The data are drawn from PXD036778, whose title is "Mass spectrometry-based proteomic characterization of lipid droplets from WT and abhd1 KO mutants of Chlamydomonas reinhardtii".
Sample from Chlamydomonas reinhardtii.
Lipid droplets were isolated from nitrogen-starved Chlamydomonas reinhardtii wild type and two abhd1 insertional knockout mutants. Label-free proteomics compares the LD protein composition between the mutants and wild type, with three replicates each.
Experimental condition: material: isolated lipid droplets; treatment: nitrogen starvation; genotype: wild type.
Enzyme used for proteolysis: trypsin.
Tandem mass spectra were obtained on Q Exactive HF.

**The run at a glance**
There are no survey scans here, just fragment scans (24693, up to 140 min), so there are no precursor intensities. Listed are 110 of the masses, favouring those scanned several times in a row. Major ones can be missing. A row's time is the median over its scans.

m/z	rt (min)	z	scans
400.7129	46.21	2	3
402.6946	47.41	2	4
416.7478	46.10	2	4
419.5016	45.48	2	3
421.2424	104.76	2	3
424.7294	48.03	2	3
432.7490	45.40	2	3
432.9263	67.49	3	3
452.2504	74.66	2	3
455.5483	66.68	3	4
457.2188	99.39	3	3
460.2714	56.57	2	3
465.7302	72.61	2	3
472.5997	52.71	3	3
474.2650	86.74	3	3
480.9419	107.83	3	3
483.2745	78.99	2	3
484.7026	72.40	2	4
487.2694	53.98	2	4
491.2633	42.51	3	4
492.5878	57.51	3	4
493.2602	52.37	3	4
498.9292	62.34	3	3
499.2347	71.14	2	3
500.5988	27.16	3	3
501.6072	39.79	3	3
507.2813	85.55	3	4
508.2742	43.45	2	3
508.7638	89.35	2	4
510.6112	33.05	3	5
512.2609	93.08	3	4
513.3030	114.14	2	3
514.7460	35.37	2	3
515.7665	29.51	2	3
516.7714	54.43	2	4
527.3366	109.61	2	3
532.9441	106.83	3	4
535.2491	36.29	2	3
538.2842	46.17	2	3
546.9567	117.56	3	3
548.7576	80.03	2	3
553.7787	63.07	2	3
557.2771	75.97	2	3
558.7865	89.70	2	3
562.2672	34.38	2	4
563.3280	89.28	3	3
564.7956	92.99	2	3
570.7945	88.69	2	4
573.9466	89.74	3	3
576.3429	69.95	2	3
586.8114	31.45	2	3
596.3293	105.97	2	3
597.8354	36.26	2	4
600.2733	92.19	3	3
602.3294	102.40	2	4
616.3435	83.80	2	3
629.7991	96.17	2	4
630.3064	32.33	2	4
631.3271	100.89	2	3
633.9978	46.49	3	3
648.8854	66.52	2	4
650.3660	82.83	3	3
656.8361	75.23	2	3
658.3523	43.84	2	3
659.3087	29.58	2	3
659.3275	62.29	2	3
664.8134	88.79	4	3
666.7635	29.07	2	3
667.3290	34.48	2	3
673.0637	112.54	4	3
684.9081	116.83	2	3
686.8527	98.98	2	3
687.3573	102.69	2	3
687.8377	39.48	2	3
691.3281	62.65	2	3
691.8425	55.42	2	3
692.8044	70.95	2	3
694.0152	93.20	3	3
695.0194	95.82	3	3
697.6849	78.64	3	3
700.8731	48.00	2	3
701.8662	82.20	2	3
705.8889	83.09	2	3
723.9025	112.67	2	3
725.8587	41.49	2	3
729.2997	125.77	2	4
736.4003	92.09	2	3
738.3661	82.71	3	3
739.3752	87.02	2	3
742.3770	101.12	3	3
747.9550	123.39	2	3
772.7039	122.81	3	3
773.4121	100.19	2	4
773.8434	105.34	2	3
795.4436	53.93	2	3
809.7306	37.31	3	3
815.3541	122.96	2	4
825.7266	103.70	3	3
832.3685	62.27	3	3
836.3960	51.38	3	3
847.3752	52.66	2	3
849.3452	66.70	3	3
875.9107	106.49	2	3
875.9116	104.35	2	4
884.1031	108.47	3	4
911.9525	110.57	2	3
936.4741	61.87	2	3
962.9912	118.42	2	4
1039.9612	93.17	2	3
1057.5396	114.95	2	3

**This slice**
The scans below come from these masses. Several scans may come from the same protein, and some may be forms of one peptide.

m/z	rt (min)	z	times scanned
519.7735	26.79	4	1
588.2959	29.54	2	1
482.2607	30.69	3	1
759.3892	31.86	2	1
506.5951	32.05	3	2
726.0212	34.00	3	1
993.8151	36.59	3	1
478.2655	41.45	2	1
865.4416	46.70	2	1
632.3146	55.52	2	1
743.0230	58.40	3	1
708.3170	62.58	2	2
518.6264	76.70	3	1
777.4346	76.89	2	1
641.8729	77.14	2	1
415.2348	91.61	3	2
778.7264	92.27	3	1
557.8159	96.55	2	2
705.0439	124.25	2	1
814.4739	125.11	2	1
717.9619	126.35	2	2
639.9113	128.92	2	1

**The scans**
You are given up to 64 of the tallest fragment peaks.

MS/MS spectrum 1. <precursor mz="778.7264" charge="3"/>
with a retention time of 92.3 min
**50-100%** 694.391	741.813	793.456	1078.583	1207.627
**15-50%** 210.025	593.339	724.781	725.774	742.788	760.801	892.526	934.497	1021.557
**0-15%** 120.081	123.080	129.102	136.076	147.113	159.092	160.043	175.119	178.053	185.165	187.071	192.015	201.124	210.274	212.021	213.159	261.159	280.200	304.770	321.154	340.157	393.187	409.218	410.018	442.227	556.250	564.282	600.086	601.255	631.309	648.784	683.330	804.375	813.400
Fragment annotation: 175.119 (y1), 593.339 (y5), 694.391 (y6), 793.456 (y7), 892.526 (y8), 1021.557 (y9), 1078.583 (y10), 1207.627 (y11), 213.159 (b2), 442.227 (b4), 813.400 (b8), 564.282 (b10^2+), 321.154 (y2-NH3), 648.784 (b12-NH3^2+), 185.165 (a2), 187.071 (int. GE), 201.124 (int. VT), 136.076 (immonium Y), 159.092 (immonium W)
Suggested sequence: LVNDKGGEWQEGEVVTGVVYR (very strong, 99%)
Source protein: Squalene monooxygenase (CHLRE_17g734644v5, A0A2K3CR99)

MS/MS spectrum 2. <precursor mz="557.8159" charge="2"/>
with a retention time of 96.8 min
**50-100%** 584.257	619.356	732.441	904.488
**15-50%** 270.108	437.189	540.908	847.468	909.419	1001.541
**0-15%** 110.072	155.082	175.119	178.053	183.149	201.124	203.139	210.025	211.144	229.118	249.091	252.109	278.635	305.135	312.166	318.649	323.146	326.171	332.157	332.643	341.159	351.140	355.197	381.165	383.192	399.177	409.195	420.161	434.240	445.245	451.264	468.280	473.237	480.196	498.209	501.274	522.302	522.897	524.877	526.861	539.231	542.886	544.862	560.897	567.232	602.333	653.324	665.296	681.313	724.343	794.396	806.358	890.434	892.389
Fragment annotation: 175.119 (y1), 451.264 (y3), 522.302 (y4), 619.356 (y5), 732.441 (y6), 847.468 (y7), 904.488 (y8), 1001.541 (y9), 501.274 (y9^2+), 211.144 (b2), 383.192 (b4), 434.240 (y3-NH3), 602.333 (y5-NH3), 183.149 (a2), 355.197 (a4), 155.082 (int. PG), 201.124 (int. DL-CO), 229.118 (int. DL), 270.108 (int. PGD), 326.171 (int. DLP), 445.245 (int. LPAY)
Suggested sequence: LPGDLPAYLR (very strong, 99%)
Source protein: Squalene monooxygenase (CHLRE_17g734644v5, A0A2K3CR99)

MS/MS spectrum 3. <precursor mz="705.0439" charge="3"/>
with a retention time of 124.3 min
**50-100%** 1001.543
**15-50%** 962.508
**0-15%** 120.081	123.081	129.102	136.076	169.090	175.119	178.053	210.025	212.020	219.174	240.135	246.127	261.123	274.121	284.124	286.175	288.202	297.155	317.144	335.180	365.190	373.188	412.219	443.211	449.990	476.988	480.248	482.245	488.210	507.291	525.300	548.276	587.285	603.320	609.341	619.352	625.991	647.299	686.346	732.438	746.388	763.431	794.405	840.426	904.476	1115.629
Fragment annotation: 175.119 (y1), 288.202 (y2), 619.352 (y5), 732.438 (y6), 904.476 (y8), 1001.543 (y9), 763.431 (y14^2+), 274.121 (b2), 373.188 (b3), 488.210 (b4), 587.285 (b5), 246.127 (a2), 284.124 (int. PGE), 412.219 (int. PGEK), 480.248 (int. PGDLP), 525.300 (int. PGEKL), 136.076 (immonium Y)
Suggested sequence: C[Carbamidomethyl]LVDVPGEKLPGDLPAYLR at M+1 (very strong, 99%)
Source protein: Squalene monooxygenase (CHLRE_17g734644v5, A0A2K3CR99)

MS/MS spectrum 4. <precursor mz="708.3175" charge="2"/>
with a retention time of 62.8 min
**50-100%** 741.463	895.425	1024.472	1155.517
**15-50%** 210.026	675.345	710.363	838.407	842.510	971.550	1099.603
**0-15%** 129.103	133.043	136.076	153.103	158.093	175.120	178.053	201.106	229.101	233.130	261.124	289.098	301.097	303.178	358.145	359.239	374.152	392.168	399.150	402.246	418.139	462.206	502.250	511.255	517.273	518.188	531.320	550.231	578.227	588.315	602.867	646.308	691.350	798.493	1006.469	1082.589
Fragment annotation: 175.120 (y1), 303.178 (y3), 402.246 (y4), 517.273 (y5), 588.315 (y6), 675.345 (y7), 838.407 (y8), 895.425 (y9), 1024.472 (y10), 1155.517 (y11), 261.124 (b2), 392.168 (b3), 578.227 (b5), 158.093 (y1-NH3), 1006.469 (y10-H2O), 374.152 (b3-H2O), 233.130 (a2), 550.231 (a5), 201.106 (int. PM-CO), 229.101 (int. PM), 358.145 (int. PME), 136.076 (immonium Y)
Suggested sequence: YPMEGYSADVAGR (very strong, 99%)
Source protein: Squalene monooxygenase (CHLRE_17g734644v5, A0A2K3CR99)

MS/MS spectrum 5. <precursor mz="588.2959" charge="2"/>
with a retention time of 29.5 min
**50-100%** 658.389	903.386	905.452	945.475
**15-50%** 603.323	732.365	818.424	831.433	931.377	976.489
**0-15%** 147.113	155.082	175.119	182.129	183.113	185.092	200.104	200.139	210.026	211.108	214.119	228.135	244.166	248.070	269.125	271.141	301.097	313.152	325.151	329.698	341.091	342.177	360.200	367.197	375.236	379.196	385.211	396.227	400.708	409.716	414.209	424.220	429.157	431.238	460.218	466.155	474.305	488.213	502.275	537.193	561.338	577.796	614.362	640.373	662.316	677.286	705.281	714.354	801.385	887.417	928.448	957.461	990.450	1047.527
Fragment annotation: 175.119 (y1), 375.236 (y3), 474.305 (y4), 561.338 (y5), 658.389 (y6), 329.698 (y6^2+), 818.424 (y7), 409.716 (y7^2+), 905.452 (y8), 976.489 (y9), 1047.527 (y10), 200.104 (b3), 271.141 (b4), 640.373 (y6-H2O), 400.708 (y7-H2O^2+), 185.092 (int. PS), 214.119 (int. AAA), 248.070 (int. SC[Carbamidomethyl]), 385.211 (int. PSVT)
Suggested sequence: GAAASC[Carbamidomethyl]PSVTVR (very strong, 99%)
Source protein: Squalene monooxygenase (CHLRE_17g734644v5, A0A2K3CR99)

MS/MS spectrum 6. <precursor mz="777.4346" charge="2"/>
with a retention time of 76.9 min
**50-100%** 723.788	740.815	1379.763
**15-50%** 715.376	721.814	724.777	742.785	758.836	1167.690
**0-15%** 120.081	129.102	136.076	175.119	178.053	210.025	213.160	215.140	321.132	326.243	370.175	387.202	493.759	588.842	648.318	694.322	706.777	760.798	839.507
Fragment annotation: 175.119 (y1), 387.202 (y3), 715.376 (y6), 493.759 (y8^2+), 213.160 (b2), 326.243 (b3), 839.507 (b7), 1167.690 (b10), 1379.763 (b12), 370.175 (y3-NH3)
Suggested sequence: VLLLERDLSQPDR (very strong, 99%)
Source protein: Squalene monooxygenase (CHLRE_17g734644v5, A0A2K3CR99)

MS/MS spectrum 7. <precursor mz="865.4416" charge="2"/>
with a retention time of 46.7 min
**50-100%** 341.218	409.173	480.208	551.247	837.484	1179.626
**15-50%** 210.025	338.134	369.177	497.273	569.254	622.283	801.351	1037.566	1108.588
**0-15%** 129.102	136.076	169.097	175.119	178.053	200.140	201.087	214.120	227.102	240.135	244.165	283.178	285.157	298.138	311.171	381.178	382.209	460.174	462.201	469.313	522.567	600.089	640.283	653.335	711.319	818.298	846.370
Fragment annotation: 244.165 (y2), 341.218 (y3), 469.313 (y4), 837.484 (y8), 1037.566 (y10), 1108.588 (y11), 1179.626 (y12), 338.134 (b3), 409.173 (b4), 480.208 (b5), 551.247 (b6), 622.283 (b7), 129.102 (y1-H2O), 462.201 (b5-H2O), 381.178 (a4), 169.097 (int. PA), 200.140 (int. AK), 201.087 (int. AE), 214.120 (int. AAA), 227.102 (int. EP), 240.135 (int. PAA), 285.157 (int. AAAA), 298.138 (int. EPA), 311.171 (int. PAAA), 369.177 (int. EPAA), 382.209 (int. PAAAA), 497.273 (int. PEAAK)
Suggested sequence: [Gln->pyro-Glu]-QEPAAAAAAEPEAAKPPK (very strong, 99%)
Source protein: VOC domain-containing protein (CHLRE_07g325728v5, A0A2K3DJD6)

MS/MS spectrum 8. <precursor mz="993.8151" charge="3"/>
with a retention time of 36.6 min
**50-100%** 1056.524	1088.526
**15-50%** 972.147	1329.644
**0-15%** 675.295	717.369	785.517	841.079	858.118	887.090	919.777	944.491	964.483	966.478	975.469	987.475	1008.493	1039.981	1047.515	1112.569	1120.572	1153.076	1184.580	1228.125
Fragment annotation: 1088.526 (y22^2+), 675.295 (b8), 987.475 (b11), 1056.524 (y22-CH4SO^2+), 972.147 (p-CH4SO^3+)
Suggested sequence: SAVSDSGAKPSPPRPAYSAGSPTM[Oxidation]TSSAAAR at M+1 (weak, 60%)
Source protein: Uncharacterized protein (CHLRE_07g324750v5, A0A2K3DJB0), if the peptide is right

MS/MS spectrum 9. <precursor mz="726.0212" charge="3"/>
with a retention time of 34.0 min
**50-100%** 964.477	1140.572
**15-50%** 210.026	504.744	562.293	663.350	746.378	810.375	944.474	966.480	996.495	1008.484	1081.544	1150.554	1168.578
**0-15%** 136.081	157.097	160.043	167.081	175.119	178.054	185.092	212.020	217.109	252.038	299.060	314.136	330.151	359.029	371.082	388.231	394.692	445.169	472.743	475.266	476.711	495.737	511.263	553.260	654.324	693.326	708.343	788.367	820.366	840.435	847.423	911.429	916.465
Fragment annotation: 175.119 (y1), 388.231 (y4), 475.266 (y5), 562.293 (y6), 663.350 (y7), 810.375 (y8), 911.429 (y9), 1008.484 (y10), 504.744 (y10^2+), 996.495 (y20^2+), 185.092 (b2), 1081.544 (b11), 1168.578 (b12), 746.378 (y8-CH4SO), 847.423 (y9-CH4SO), 472.743 (y10-CH4SO^2+), 495.737 (y10-H2O^2+), 167.081 (b2-H2O), 1150.554 (b12-H2O), 157.097 (a2)
Suggested sequence: PSPPRPAYSAGSPTM[Oxidation]TSSAAAR (strong, 90%)
Source protein: Uncharacterized protein (CHLRE_07g324750v5, A0A2K3DJB0)

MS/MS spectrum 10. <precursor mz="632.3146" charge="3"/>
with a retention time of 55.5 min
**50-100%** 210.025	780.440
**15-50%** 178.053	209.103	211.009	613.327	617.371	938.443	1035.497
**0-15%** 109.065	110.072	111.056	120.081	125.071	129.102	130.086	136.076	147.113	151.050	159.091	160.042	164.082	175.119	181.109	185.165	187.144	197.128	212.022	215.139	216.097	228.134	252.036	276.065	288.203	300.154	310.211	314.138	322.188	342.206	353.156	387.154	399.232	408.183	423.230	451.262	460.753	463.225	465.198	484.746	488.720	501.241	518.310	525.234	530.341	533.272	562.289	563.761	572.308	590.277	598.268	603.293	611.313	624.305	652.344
Fragment annotation: 147.113 (y1), 530.341 (y4), 617.371 (y5), 780.440 (y6), 209.103 (b2), 322.188 (b3), 423.230 (b4), 129.102 (y1-H2O), 130.086 (y1-NH3), 518.310 (b5-H2O), 181.109 (a2), 110.072 (immonium H), 136.076 (immonium Y)
Suggested sequence: AHLTLVC[Carbamidomethyl]DGM[Oxidation]YSNLRK at M+1 (moderate, 80%)
Source protein: Squalene monooxygenase (CHLRE_17g734644v5, A0A2K3CR99), if the peptide is right

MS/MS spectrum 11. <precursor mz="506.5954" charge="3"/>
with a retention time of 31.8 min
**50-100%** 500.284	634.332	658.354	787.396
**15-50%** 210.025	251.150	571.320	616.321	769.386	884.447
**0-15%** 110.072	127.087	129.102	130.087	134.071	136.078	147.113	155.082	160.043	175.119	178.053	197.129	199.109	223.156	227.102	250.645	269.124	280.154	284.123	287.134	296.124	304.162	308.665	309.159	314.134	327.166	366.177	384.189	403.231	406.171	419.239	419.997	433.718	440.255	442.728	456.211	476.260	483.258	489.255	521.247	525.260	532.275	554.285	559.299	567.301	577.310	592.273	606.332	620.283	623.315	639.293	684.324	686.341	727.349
Fragment annotation: 175.119 (y1), 304.162 (y2), 403.231 (y3), 500.284 (y4), 250.645 (y4^2+), 571.320 (y5), 658.354 (y6), 787.396 (y7), 884.447 (y8), 442.728 (y8^2+), 251.150 (b2), 419.239 (b4), 476.260 (b5), 577.310 (b6), 634.332 (b7), 287.134 (y2-NH3), 483.258 (y4-NH3), 769.386 (y7-H2O), 433.718 (y8-H2O^2+), 559.299 (b6-H2O), 280.154 (b6-H2O^2+), 616.321 (b7-H2O), 308.665 (b7-H2O^2+), 223.156 (a2), 127.087 (int. GP-CO), 155.082 (int. GP), 197.129 (int. PV), 199.109 (int. PE-CO), 227.102 (int. PE), 284.123 (int. GPE), 296.124 (int. PES-H2O), 314.134 (int. PES), 327.166 (int. PAGT), 384.189 (int. PAGTG), 110.072 (immonium H)
Suggested sequence: HLPAGTGPESAPVER (very strong, 99%)
Source protein: Squalene monooxygenase (CHLRE_17g734644v5, A0A2K3CR99)

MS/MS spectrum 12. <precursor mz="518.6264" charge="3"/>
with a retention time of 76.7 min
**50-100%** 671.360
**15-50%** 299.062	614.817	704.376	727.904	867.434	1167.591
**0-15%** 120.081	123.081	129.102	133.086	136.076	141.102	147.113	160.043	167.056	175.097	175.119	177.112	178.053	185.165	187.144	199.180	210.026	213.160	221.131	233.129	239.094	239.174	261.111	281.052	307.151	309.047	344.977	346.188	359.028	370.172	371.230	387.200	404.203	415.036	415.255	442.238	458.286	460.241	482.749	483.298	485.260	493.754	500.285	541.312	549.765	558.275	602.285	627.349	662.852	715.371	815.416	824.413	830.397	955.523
Same neutral mass as scan 6, at another charge and at about the same time. Shared peaks include that scan's b2, y1, y3, y6 and y8^2+.
Fragment annotation: 175.119 (y1), 387.200 (y3), 602.285 (y5), 715.371 (y6), 830.397 (y7), 493.754 (y8^2+), 558.275 (y9^2+), 614.817 (y10^2+), 671.360 (y11^2+), 727.904 (y12^2+), 213.160 (b2), 370.172 (y3-NH3), 549.765 (y9-NH3^2+), 662.852 (y11-NH3^2+), 185.165 (a2)
Suggested sequence: VLLLERDLSQPDR (very strong, 99%)
Source protein: Squalene monooxygenase (CHLRE_17g734644v5, A0A2K3CR99)

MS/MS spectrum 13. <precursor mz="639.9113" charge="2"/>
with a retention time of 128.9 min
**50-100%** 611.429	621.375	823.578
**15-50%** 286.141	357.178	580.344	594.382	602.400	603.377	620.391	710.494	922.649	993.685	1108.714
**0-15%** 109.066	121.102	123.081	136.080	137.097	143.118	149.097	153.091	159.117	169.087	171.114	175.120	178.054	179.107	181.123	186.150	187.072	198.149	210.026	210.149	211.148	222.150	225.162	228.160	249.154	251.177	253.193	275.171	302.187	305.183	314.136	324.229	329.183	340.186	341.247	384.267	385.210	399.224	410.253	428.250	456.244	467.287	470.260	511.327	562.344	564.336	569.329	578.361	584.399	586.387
Fragment annotation: 175.120 (y1), 611.429 (y5), 710.494 (y6), 823.578 (y7), 922.649 (y8), 993.685 (y9), 1108.714 (y10), 171.114 (b2), 286.141 (b3), 357.178 (b4), 456.244 (b5), 569.329 (b6), 143.118 (a2), 329.183 (a4), 428.250 (a5), 187.072 (int. DA), 324.229 (int. PLL), 385.210 (int. VDAV), 399.224 (int. DAVL)
Suggested sequence: AVDAVLVPLLLR (very strong, 99%)
Source protein: Uncharacterized protein (CHLRE_07g324750v5, A0A2K3DJB0)

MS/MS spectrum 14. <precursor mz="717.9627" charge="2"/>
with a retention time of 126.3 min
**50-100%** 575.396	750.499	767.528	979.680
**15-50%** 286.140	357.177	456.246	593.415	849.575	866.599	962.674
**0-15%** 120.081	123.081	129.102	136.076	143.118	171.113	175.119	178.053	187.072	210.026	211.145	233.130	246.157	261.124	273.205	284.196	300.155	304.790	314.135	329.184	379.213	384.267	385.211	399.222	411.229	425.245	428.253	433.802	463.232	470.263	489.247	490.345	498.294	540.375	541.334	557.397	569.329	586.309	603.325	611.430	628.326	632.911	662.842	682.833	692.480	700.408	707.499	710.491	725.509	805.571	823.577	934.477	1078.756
Relative to scan 13, the neutral mass is about 156.10 Da heavier. Recurring here: that scan's b2, b3, b4, b5, b6 and y1. Moved by the same mass: scan 13's y5 to 767.528 (y6 here), y6 to 866.599 (y7 here), y7 to 979.680 (y8 here), y8 to 1078.756 (y9 here).
Fragment annotation: 175.119 (y1), 767.528 (y6), 384.267 (y6^2+), 866.599 (y7), 433.802 (y7^2+), 979.680 (y8), 490.345 (y8^2+), 1078.756 (y9), 575.396 (y10^2+), 632.911 (y11^2+), 171.113 (b2), 286.140 (b3), 357.177 (b4), 456.246 (b5), 569.329 (b6), 750.499 (y6-NH3), 849.575 (y7-NH3), 143.118 (a2), 329.184 (a4), 428.253 (a5), 541.334 (a6), 187.072 (int. DA), 211.145 (int. PL), 284.196 (int. AVL), 385.211 (int. VDAV), 399.222 (int. DAVL), 593.415 (int. PLLLR)
Suggested sequence: AVDAVLVPLLLRR (very strong, 99%)
Source protein: Uncharacterized protein (CHLRE_07g324750v5, A0A2K3DJB0)

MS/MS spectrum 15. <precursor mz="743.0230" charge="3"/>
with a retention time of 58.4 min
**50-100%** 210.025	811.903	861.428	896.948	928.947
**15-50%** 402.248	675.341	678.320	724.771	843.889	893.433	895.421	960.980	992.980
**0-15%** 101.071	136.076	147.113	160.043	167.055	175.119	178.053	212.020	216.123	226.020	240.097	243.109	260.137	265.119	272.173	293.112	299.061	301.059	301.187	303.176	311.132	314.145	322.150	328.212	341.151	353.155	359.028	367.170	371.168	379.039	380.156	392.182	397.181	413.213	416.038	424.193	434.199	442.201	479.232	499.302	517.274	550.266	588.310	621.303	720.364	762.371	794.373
Against scan 4, this peptide measures about 811.43 Da heavier. Recurring here: that scan's y1, y3, y4, y5, y6, y7 and y9.
Fragment annotation: 175.119 (y1), 303.176 (y3), 402.248 (y4), 517.274 (y5), 588.310 (y6), 675.341 (y7), 895.421 (y9), 794.373 (y14^2+), 843.889 (y15^2+), 893.433 (y16^2+), 928.947 (y17^2+), 992.980 (y18^2+), 243.109 (b3), 371.168 (b4), 442.201 (b5), 811.903 (y15-CH4SO^2+), 861.428 (y16-CH4SO^2+), 896.948 (y17-CH4SO^2+), 960.980 (y18-CH4SO^2+), 353.155 (b4-H2O), 424.193 (b5-H2O), 314.145 (int. GQQ), 101.071 (immonium Q), 136.076 (immonium Y)
Suggested sequence: GGQQAVVRYPM[Oxidation]EGYSADVAGR (very strong, 99%)
Source protein: Squalene monooxygenase (CHLRE_17g734644v5, A0A2K3CR99)

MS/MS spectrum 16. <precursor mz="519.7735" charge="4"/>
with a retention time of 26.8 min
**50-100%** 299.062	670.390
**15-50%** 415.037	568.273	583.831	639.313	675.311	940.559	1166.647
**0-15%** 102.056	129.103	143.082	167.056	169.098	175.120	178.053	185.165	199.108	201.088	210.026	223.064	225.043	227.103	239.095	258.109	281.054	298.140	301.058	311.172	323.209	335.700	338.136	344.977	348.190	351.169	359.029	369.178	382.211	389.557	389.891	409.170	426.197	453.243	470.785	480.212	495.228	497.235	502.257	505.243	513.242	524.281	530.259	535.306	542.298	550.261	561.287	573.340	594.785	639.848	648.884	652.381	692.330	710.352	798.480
Fragment annotation: 348.190 (y4), 573.340 (y6), 670.390 (y7), 335.700 (y7^2+), 798.480 (y8), 940.559 (y10), 470.785 (y10^2+), 535.306 (y11^2+), 1166.647 (y12), 583.831 (y12^2+), 389.557 (y12^3+), 258.109 (b2), 426.197 (b4), 497.235 (b5), 568.273 (b6), 639.313 (b7), 710.352 (b8), 129.103 (y1-H2O), 652.381 (y7-H2O), 639.848 (y13-NH3^2+), 338.136 (b3-NH3), 409.170 (b4-NH3), 480.212 (b5-NH3), 550.261 (b6-H2O), 692.330 (b8-H2O), 143.082 (int. AA), 169.098 (int. PA), 199.108 (int. EP-CO), 201.088 (int. AE), 227.103 (int. EP), 298.140 (int. EPA), 311.172 (int. PAAA), 323.209 (int. KPP), 369.178 (int. EPAA), 382.211 (int. PAAAA), 524.281 (int. PPKGSG), 102.056 (immonium E), 389.891 (y12^3+ iso1)
Suggested sequence: QEPAAAAAAEPEAAKPPKGSGK (very strong, 99%)
Source protein: VOC domain-containing protein (CHLRE_07g325728v5, A0A2K3DJD6)

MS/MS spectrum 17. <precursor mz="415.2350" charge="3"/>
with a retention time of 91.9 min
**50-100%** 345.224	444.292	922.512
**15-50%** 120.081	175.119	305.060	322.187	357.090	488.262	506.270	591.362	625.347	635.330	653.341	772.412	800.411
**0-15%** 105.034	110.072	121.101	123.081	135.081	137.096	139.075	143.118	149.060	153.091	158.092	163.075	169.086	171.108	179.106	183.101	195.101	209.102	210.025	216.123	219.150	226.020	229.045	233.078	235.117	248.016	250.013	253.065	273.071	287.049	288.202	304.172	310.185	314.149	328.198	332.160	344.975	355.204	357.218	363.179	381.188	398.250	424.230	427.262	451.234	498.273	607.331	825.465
Fragment annotation: 175.119 (y1), 288.202 (y2), 345.224 (y3), 444.292 (y4), 591.362 (y5), 825.465 (y7), 922.512 (y8), 322.187 (b3), 506.270 (b5), 653.341 (b6), 800.411 (b7), 158.092 (y1-NH3), 328.198 (y3-NH3), 427.262 (y4-NH3), 488.262 (b5-H2O), 635.330 (b6-H2O), 625.347 (a6), 772.412 (a7), 209.102 (int. AH), 235.117 (int. HP), 314.149 (int. PSF-H2O), 332.160 (int. PSF), 451.234 (int. FFVG), 110.072 (immonium H), 120.081 (immonium F)
Suggested sequence: IAHPSFFVGLR (very strong, 99%)
Source protein: Squalene monooxygenase (CHLRE_17g734644v5, A0A2K3CR99)

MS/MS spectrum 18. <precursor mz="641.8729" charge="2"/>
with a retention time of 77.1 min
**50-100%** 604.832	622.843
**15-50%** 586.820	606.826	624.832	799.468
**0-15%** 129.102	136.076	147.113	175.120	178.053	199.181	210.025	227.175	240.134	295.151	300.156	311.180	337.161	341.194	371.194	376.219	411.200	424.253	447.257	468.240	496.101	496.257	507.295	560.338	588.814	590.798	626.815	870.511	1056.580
Fragment annotation: 147.113 (y1), 376.219 (y4), 447.257 (y5), 560.338 (y6), 799.468 (y9), 870.511 (y10), 1056.580 (y12), 227.175 (b2), 129.102 (y1-H2O), 199.181 (a2)
Suggested sequence: LLADAPAALATAGK (strong, 90%)
Source protein: Peroxin/Ferlin domain-containing protein (CHLRE_17g728250v5, A0A2K3CQS6)

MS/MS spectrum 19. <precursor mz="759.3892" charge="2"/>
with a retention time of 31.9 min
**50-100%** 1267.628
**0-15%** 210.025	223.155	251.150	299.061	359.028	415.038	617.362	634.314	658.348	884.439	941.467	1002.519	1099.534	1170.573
Same neutral mass as scan 11, in a different charge state and at about the same time. The peaks in common include that scan's b2, y6 and y8.
Fragment annotation: 658.348 (y6), 884.439 (y8), 941.467 (y9), 1099.534 (y11), 1170.573 (y12), 1267.628 (y13), 634.314 (y13^2+), 251.150 (b2), 223.155 (a2)
Suggested sequence: HLPAGTGPESAPVER (strong, 90%)
Source protein: Squalene monooxygenase (CHLRE_17g734644v5, A0A2K3CR99)

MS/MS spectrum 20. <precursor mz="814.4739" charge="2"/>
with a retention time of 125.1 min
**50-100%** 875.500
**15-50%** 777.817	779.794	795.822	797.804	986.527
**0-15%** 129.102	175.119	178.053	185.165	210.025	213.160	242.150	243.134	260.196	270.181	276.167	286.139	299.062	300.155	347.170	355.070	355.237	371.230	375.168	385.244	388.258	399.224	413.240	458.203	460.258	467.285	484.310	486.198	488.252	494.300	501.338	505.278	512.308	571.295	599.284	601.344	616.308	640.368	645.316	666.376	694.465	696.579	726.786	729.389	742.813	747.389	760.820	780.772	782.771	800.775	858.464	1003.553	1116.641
Fragment annotation: 260.196 (y2), 388.258 (y3), 501.338 (y4), 875.500 (y8), 1003.553 (y9), 1116.641 (y10), 213.160 (b2), 270.181 (b3), 399.224 (b4), 512.308 (b5), 129.102 (y1-H2O), 371.230 (y3-NH3), 484.310 (y4-NH3), 858.464 (y8-NH3), 986.527 (y9-NH3), 494.300 (b5-H2O), 185.165 (a2), 242.150 (int. LQ), 243.134 (int. EL), 286.139 (int. VGE), 300.155 (int. GEL), 355.237 (int. LLQ), 375.168 (int. PGGY), 413.240 (int. GELL), 488.252 (int. PGGYL), 616.308 (int. PGGYLQ)
Suggested sequence: IVGELLQPGGYLQLK (very strong, 99%)
Source protein: Squalene monooxygenase (CHLRE_17g734644v5, A0A2K3CR99)

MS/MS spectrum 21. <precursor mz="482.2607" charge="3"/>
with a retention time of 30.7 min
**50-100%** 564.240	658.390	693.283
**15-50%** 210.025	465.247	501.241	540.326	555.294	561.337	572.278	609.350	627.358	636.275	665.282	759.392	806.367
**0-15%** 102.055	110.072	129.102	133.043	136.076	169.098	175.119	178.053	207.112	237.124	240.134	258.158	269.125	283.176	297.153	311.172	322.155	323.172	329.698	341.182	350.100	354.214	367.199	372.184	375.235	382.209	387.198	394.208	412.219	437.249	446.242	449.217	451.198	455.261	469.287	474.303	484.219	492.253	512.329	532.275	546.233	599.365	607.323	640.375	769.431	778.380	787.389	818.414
Against scan 5, this peptide measures about 269.18 Da heavier. Shared peaks include that scan's y1, y3, y4, y5, y6, y6^2+ and y7. Shifted by that mass: that scan's b3 to 469.287 (b5 here), b4 to 540.326 (b6 here).
Fragment annotation: 175.119 (y1), 375.235 (y3), 474.303 (y4), 561.337 (y5), 658.390 (y6), 329.698 (y6^2+), 818.414 (y7), 469.287 (b5), 540.326 (b6), 627.358 (b7), 787.389 (b8), 640.375 (y6-H2O), 609.350 (b7-H2O), 512.329 (a6), 599.365 (a7), 759.392 (a8), 133.043 (immonium C(cam))
Suggested sequence: LRGAAASC[Carbamidomethyl]PSVTVR (very strong, 99%)
Source protein: Squalene monooxygenase (CHLRE_17g734644v5, A0A2K3CR99)

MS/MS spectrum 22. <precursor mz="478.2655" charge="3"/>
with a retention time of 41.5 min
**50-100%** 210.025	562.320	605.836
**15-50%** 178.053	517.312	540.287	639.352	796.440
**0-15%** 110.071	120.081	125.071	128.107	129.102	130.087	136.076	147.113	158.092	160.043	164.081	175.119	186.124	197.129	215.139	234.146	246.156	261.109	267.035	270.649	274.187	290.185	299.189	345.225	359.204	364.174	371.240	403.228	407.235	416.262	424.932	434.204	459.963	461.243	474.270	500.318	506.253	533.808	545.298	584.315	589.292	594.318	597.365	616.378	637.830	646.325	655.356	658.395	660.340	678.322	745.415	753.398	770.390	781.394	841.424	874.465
Fragment annotation: 175.119 (y1), 246.156 (y2), 345.225 (y3), 416.262 (y4), 517.312 (y5), 616.378 (y6), 745.415 (y7), 874.465 (y8), 594.318 (b11^2+), 158.092 (y1-NH3)
Suggested sequence: LAM[Oxidation]KVEEVTAVAR (very strong, 99%)
Source protein: V-SNARE coiled-coil homology domain-containing protein (CHLRE_04g214750v5, A0A2K3DTS0)

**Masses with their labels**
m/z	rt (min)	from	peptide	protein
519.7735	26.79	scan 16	QEPAAAAAAEPEAAKPPKGSGK	VOC domain-containing protein (A0A2K3DJD6)
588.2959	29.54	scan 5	GAAASC[Carbamidomethyl]PSVTVR	Squalene monooxygenase (A0A2K3CR99)
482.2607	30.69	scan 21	LRGAAASC[Carbamidomethyl]PSVTVR	Squalene monooxygenase (A0A2K3CR99)
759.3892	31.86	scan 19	HLPAGTGPESAPVER	Squalene monooxygenase (A0A2K3CR99)
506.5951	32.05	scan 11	HLPAGTGPESAPVER	Squalene monooxygenase (A0A2K3CR99)
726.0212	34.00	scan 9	PSPPRPAYSAGSPTM[Oxidation]TSSAAAR	Uncharacterized protein (A0A2K3DJB0)
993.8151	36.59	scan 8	SAVSDSGAKPSPPRPAYSAGSPTM[Oxidation]TSSAAAR at M+1 (uncertain)	Uncharacterized protein (A0A2K3DJB0), if the peptide is right
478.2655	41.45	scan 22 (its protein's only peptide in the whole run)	LAM[Oxidation]KVEEVTAVAR	V-SNARE coiled-coil homology domain-containing protein (A0A2K3DTS0) (rests on one peptide)
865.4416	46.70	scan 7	[Gln->pyro-Glu]-QEPAAAAAAEPEAAKPPK	VOC domain-containing protein (A0A2K3DJD6)
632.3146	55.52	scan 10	AHLTLVC[Carbamidomethyl]DGM[Oxidation]YSNLRK at M+1 (uncertain)	Squalene monooxygenase (A0A2K3CR99), if the peptide is right
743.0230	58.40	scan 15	GGQQAVVRYPM[Oxidation]EGYSADVAGR	Squalene monooxygenase (A0A2K3CR99)
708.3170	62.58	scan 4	YPMEGYSADVAGR	Squalene monooxygenase (A0A2K3CR99)
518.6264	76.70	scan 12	VLLLERDLSQPDR	Squalene monooxygenase (A0A2K3CR99)
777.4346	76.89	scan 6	VLLLERDLSQPDR	Squalene monooxygenase (A0A2K3CR99)
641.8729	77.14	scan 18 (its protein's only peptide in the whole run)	LLADAPAALATAGK	Peroxin/Ferlin domain-containing protein (A0A2K3CQS6) (rests on one peptide)
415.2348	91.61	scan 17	IAHPSFFVGLR	Squalene monooxygenase (A0A2K3CR99)
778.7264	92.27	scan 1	LVNDKGGEWQEGEVVTGVVYR	Squalene monooxygenase (A0A2K3CR99)
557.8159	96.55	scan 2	LPGDLPAYLR	Squalene monooxygenase (A0A2K3CR99)
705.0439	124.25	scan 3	C[Carbamidomethyl]LVDVPGEKLPGDLPAYLR at M+1	Squalene monooxygenase (A0A2K3CR99)
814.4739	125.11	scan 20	IVGELLQPGGYLQLK	Squalene monooxygenase (A0A2K3CR99)
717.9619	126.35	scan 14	AVDAVLVPLLLRR	Uncharacterized protein (A0A2K3DJB0)
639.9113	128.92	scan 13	AVDAVLVPLLLR	Uncharacterized protein (A0A2K3DJB0)

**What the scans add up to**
- Scans 1, 2, 3, 4, 5, 6, 11, 12, 15, 17, 19, 20 and 21: 11 peptides of Squalene monooxygenase (CHLRE_17g734644v5, A0A2K3CR99). These scans cover residues 57-84, 108-128, 139-152, 159-194, 220-230 and 264-282 of its 523 residues. Scan 10 may belong here too.
- Scans 7 and 16: 2 peptides of VOC domain-containing protein (CHLRE_07g325728v5, A0A2K3DJD6). These scans cover residues 175-196 of its 198 residues.
- Scans 9, 13 and 14: 3 peptides of Uncharacterized protein (CHLRE_07g324750v5, A0A2K3DJB0). These scans cover residues 175-196 and 368-380 of its 382 residues. Scan 8 may belong here too.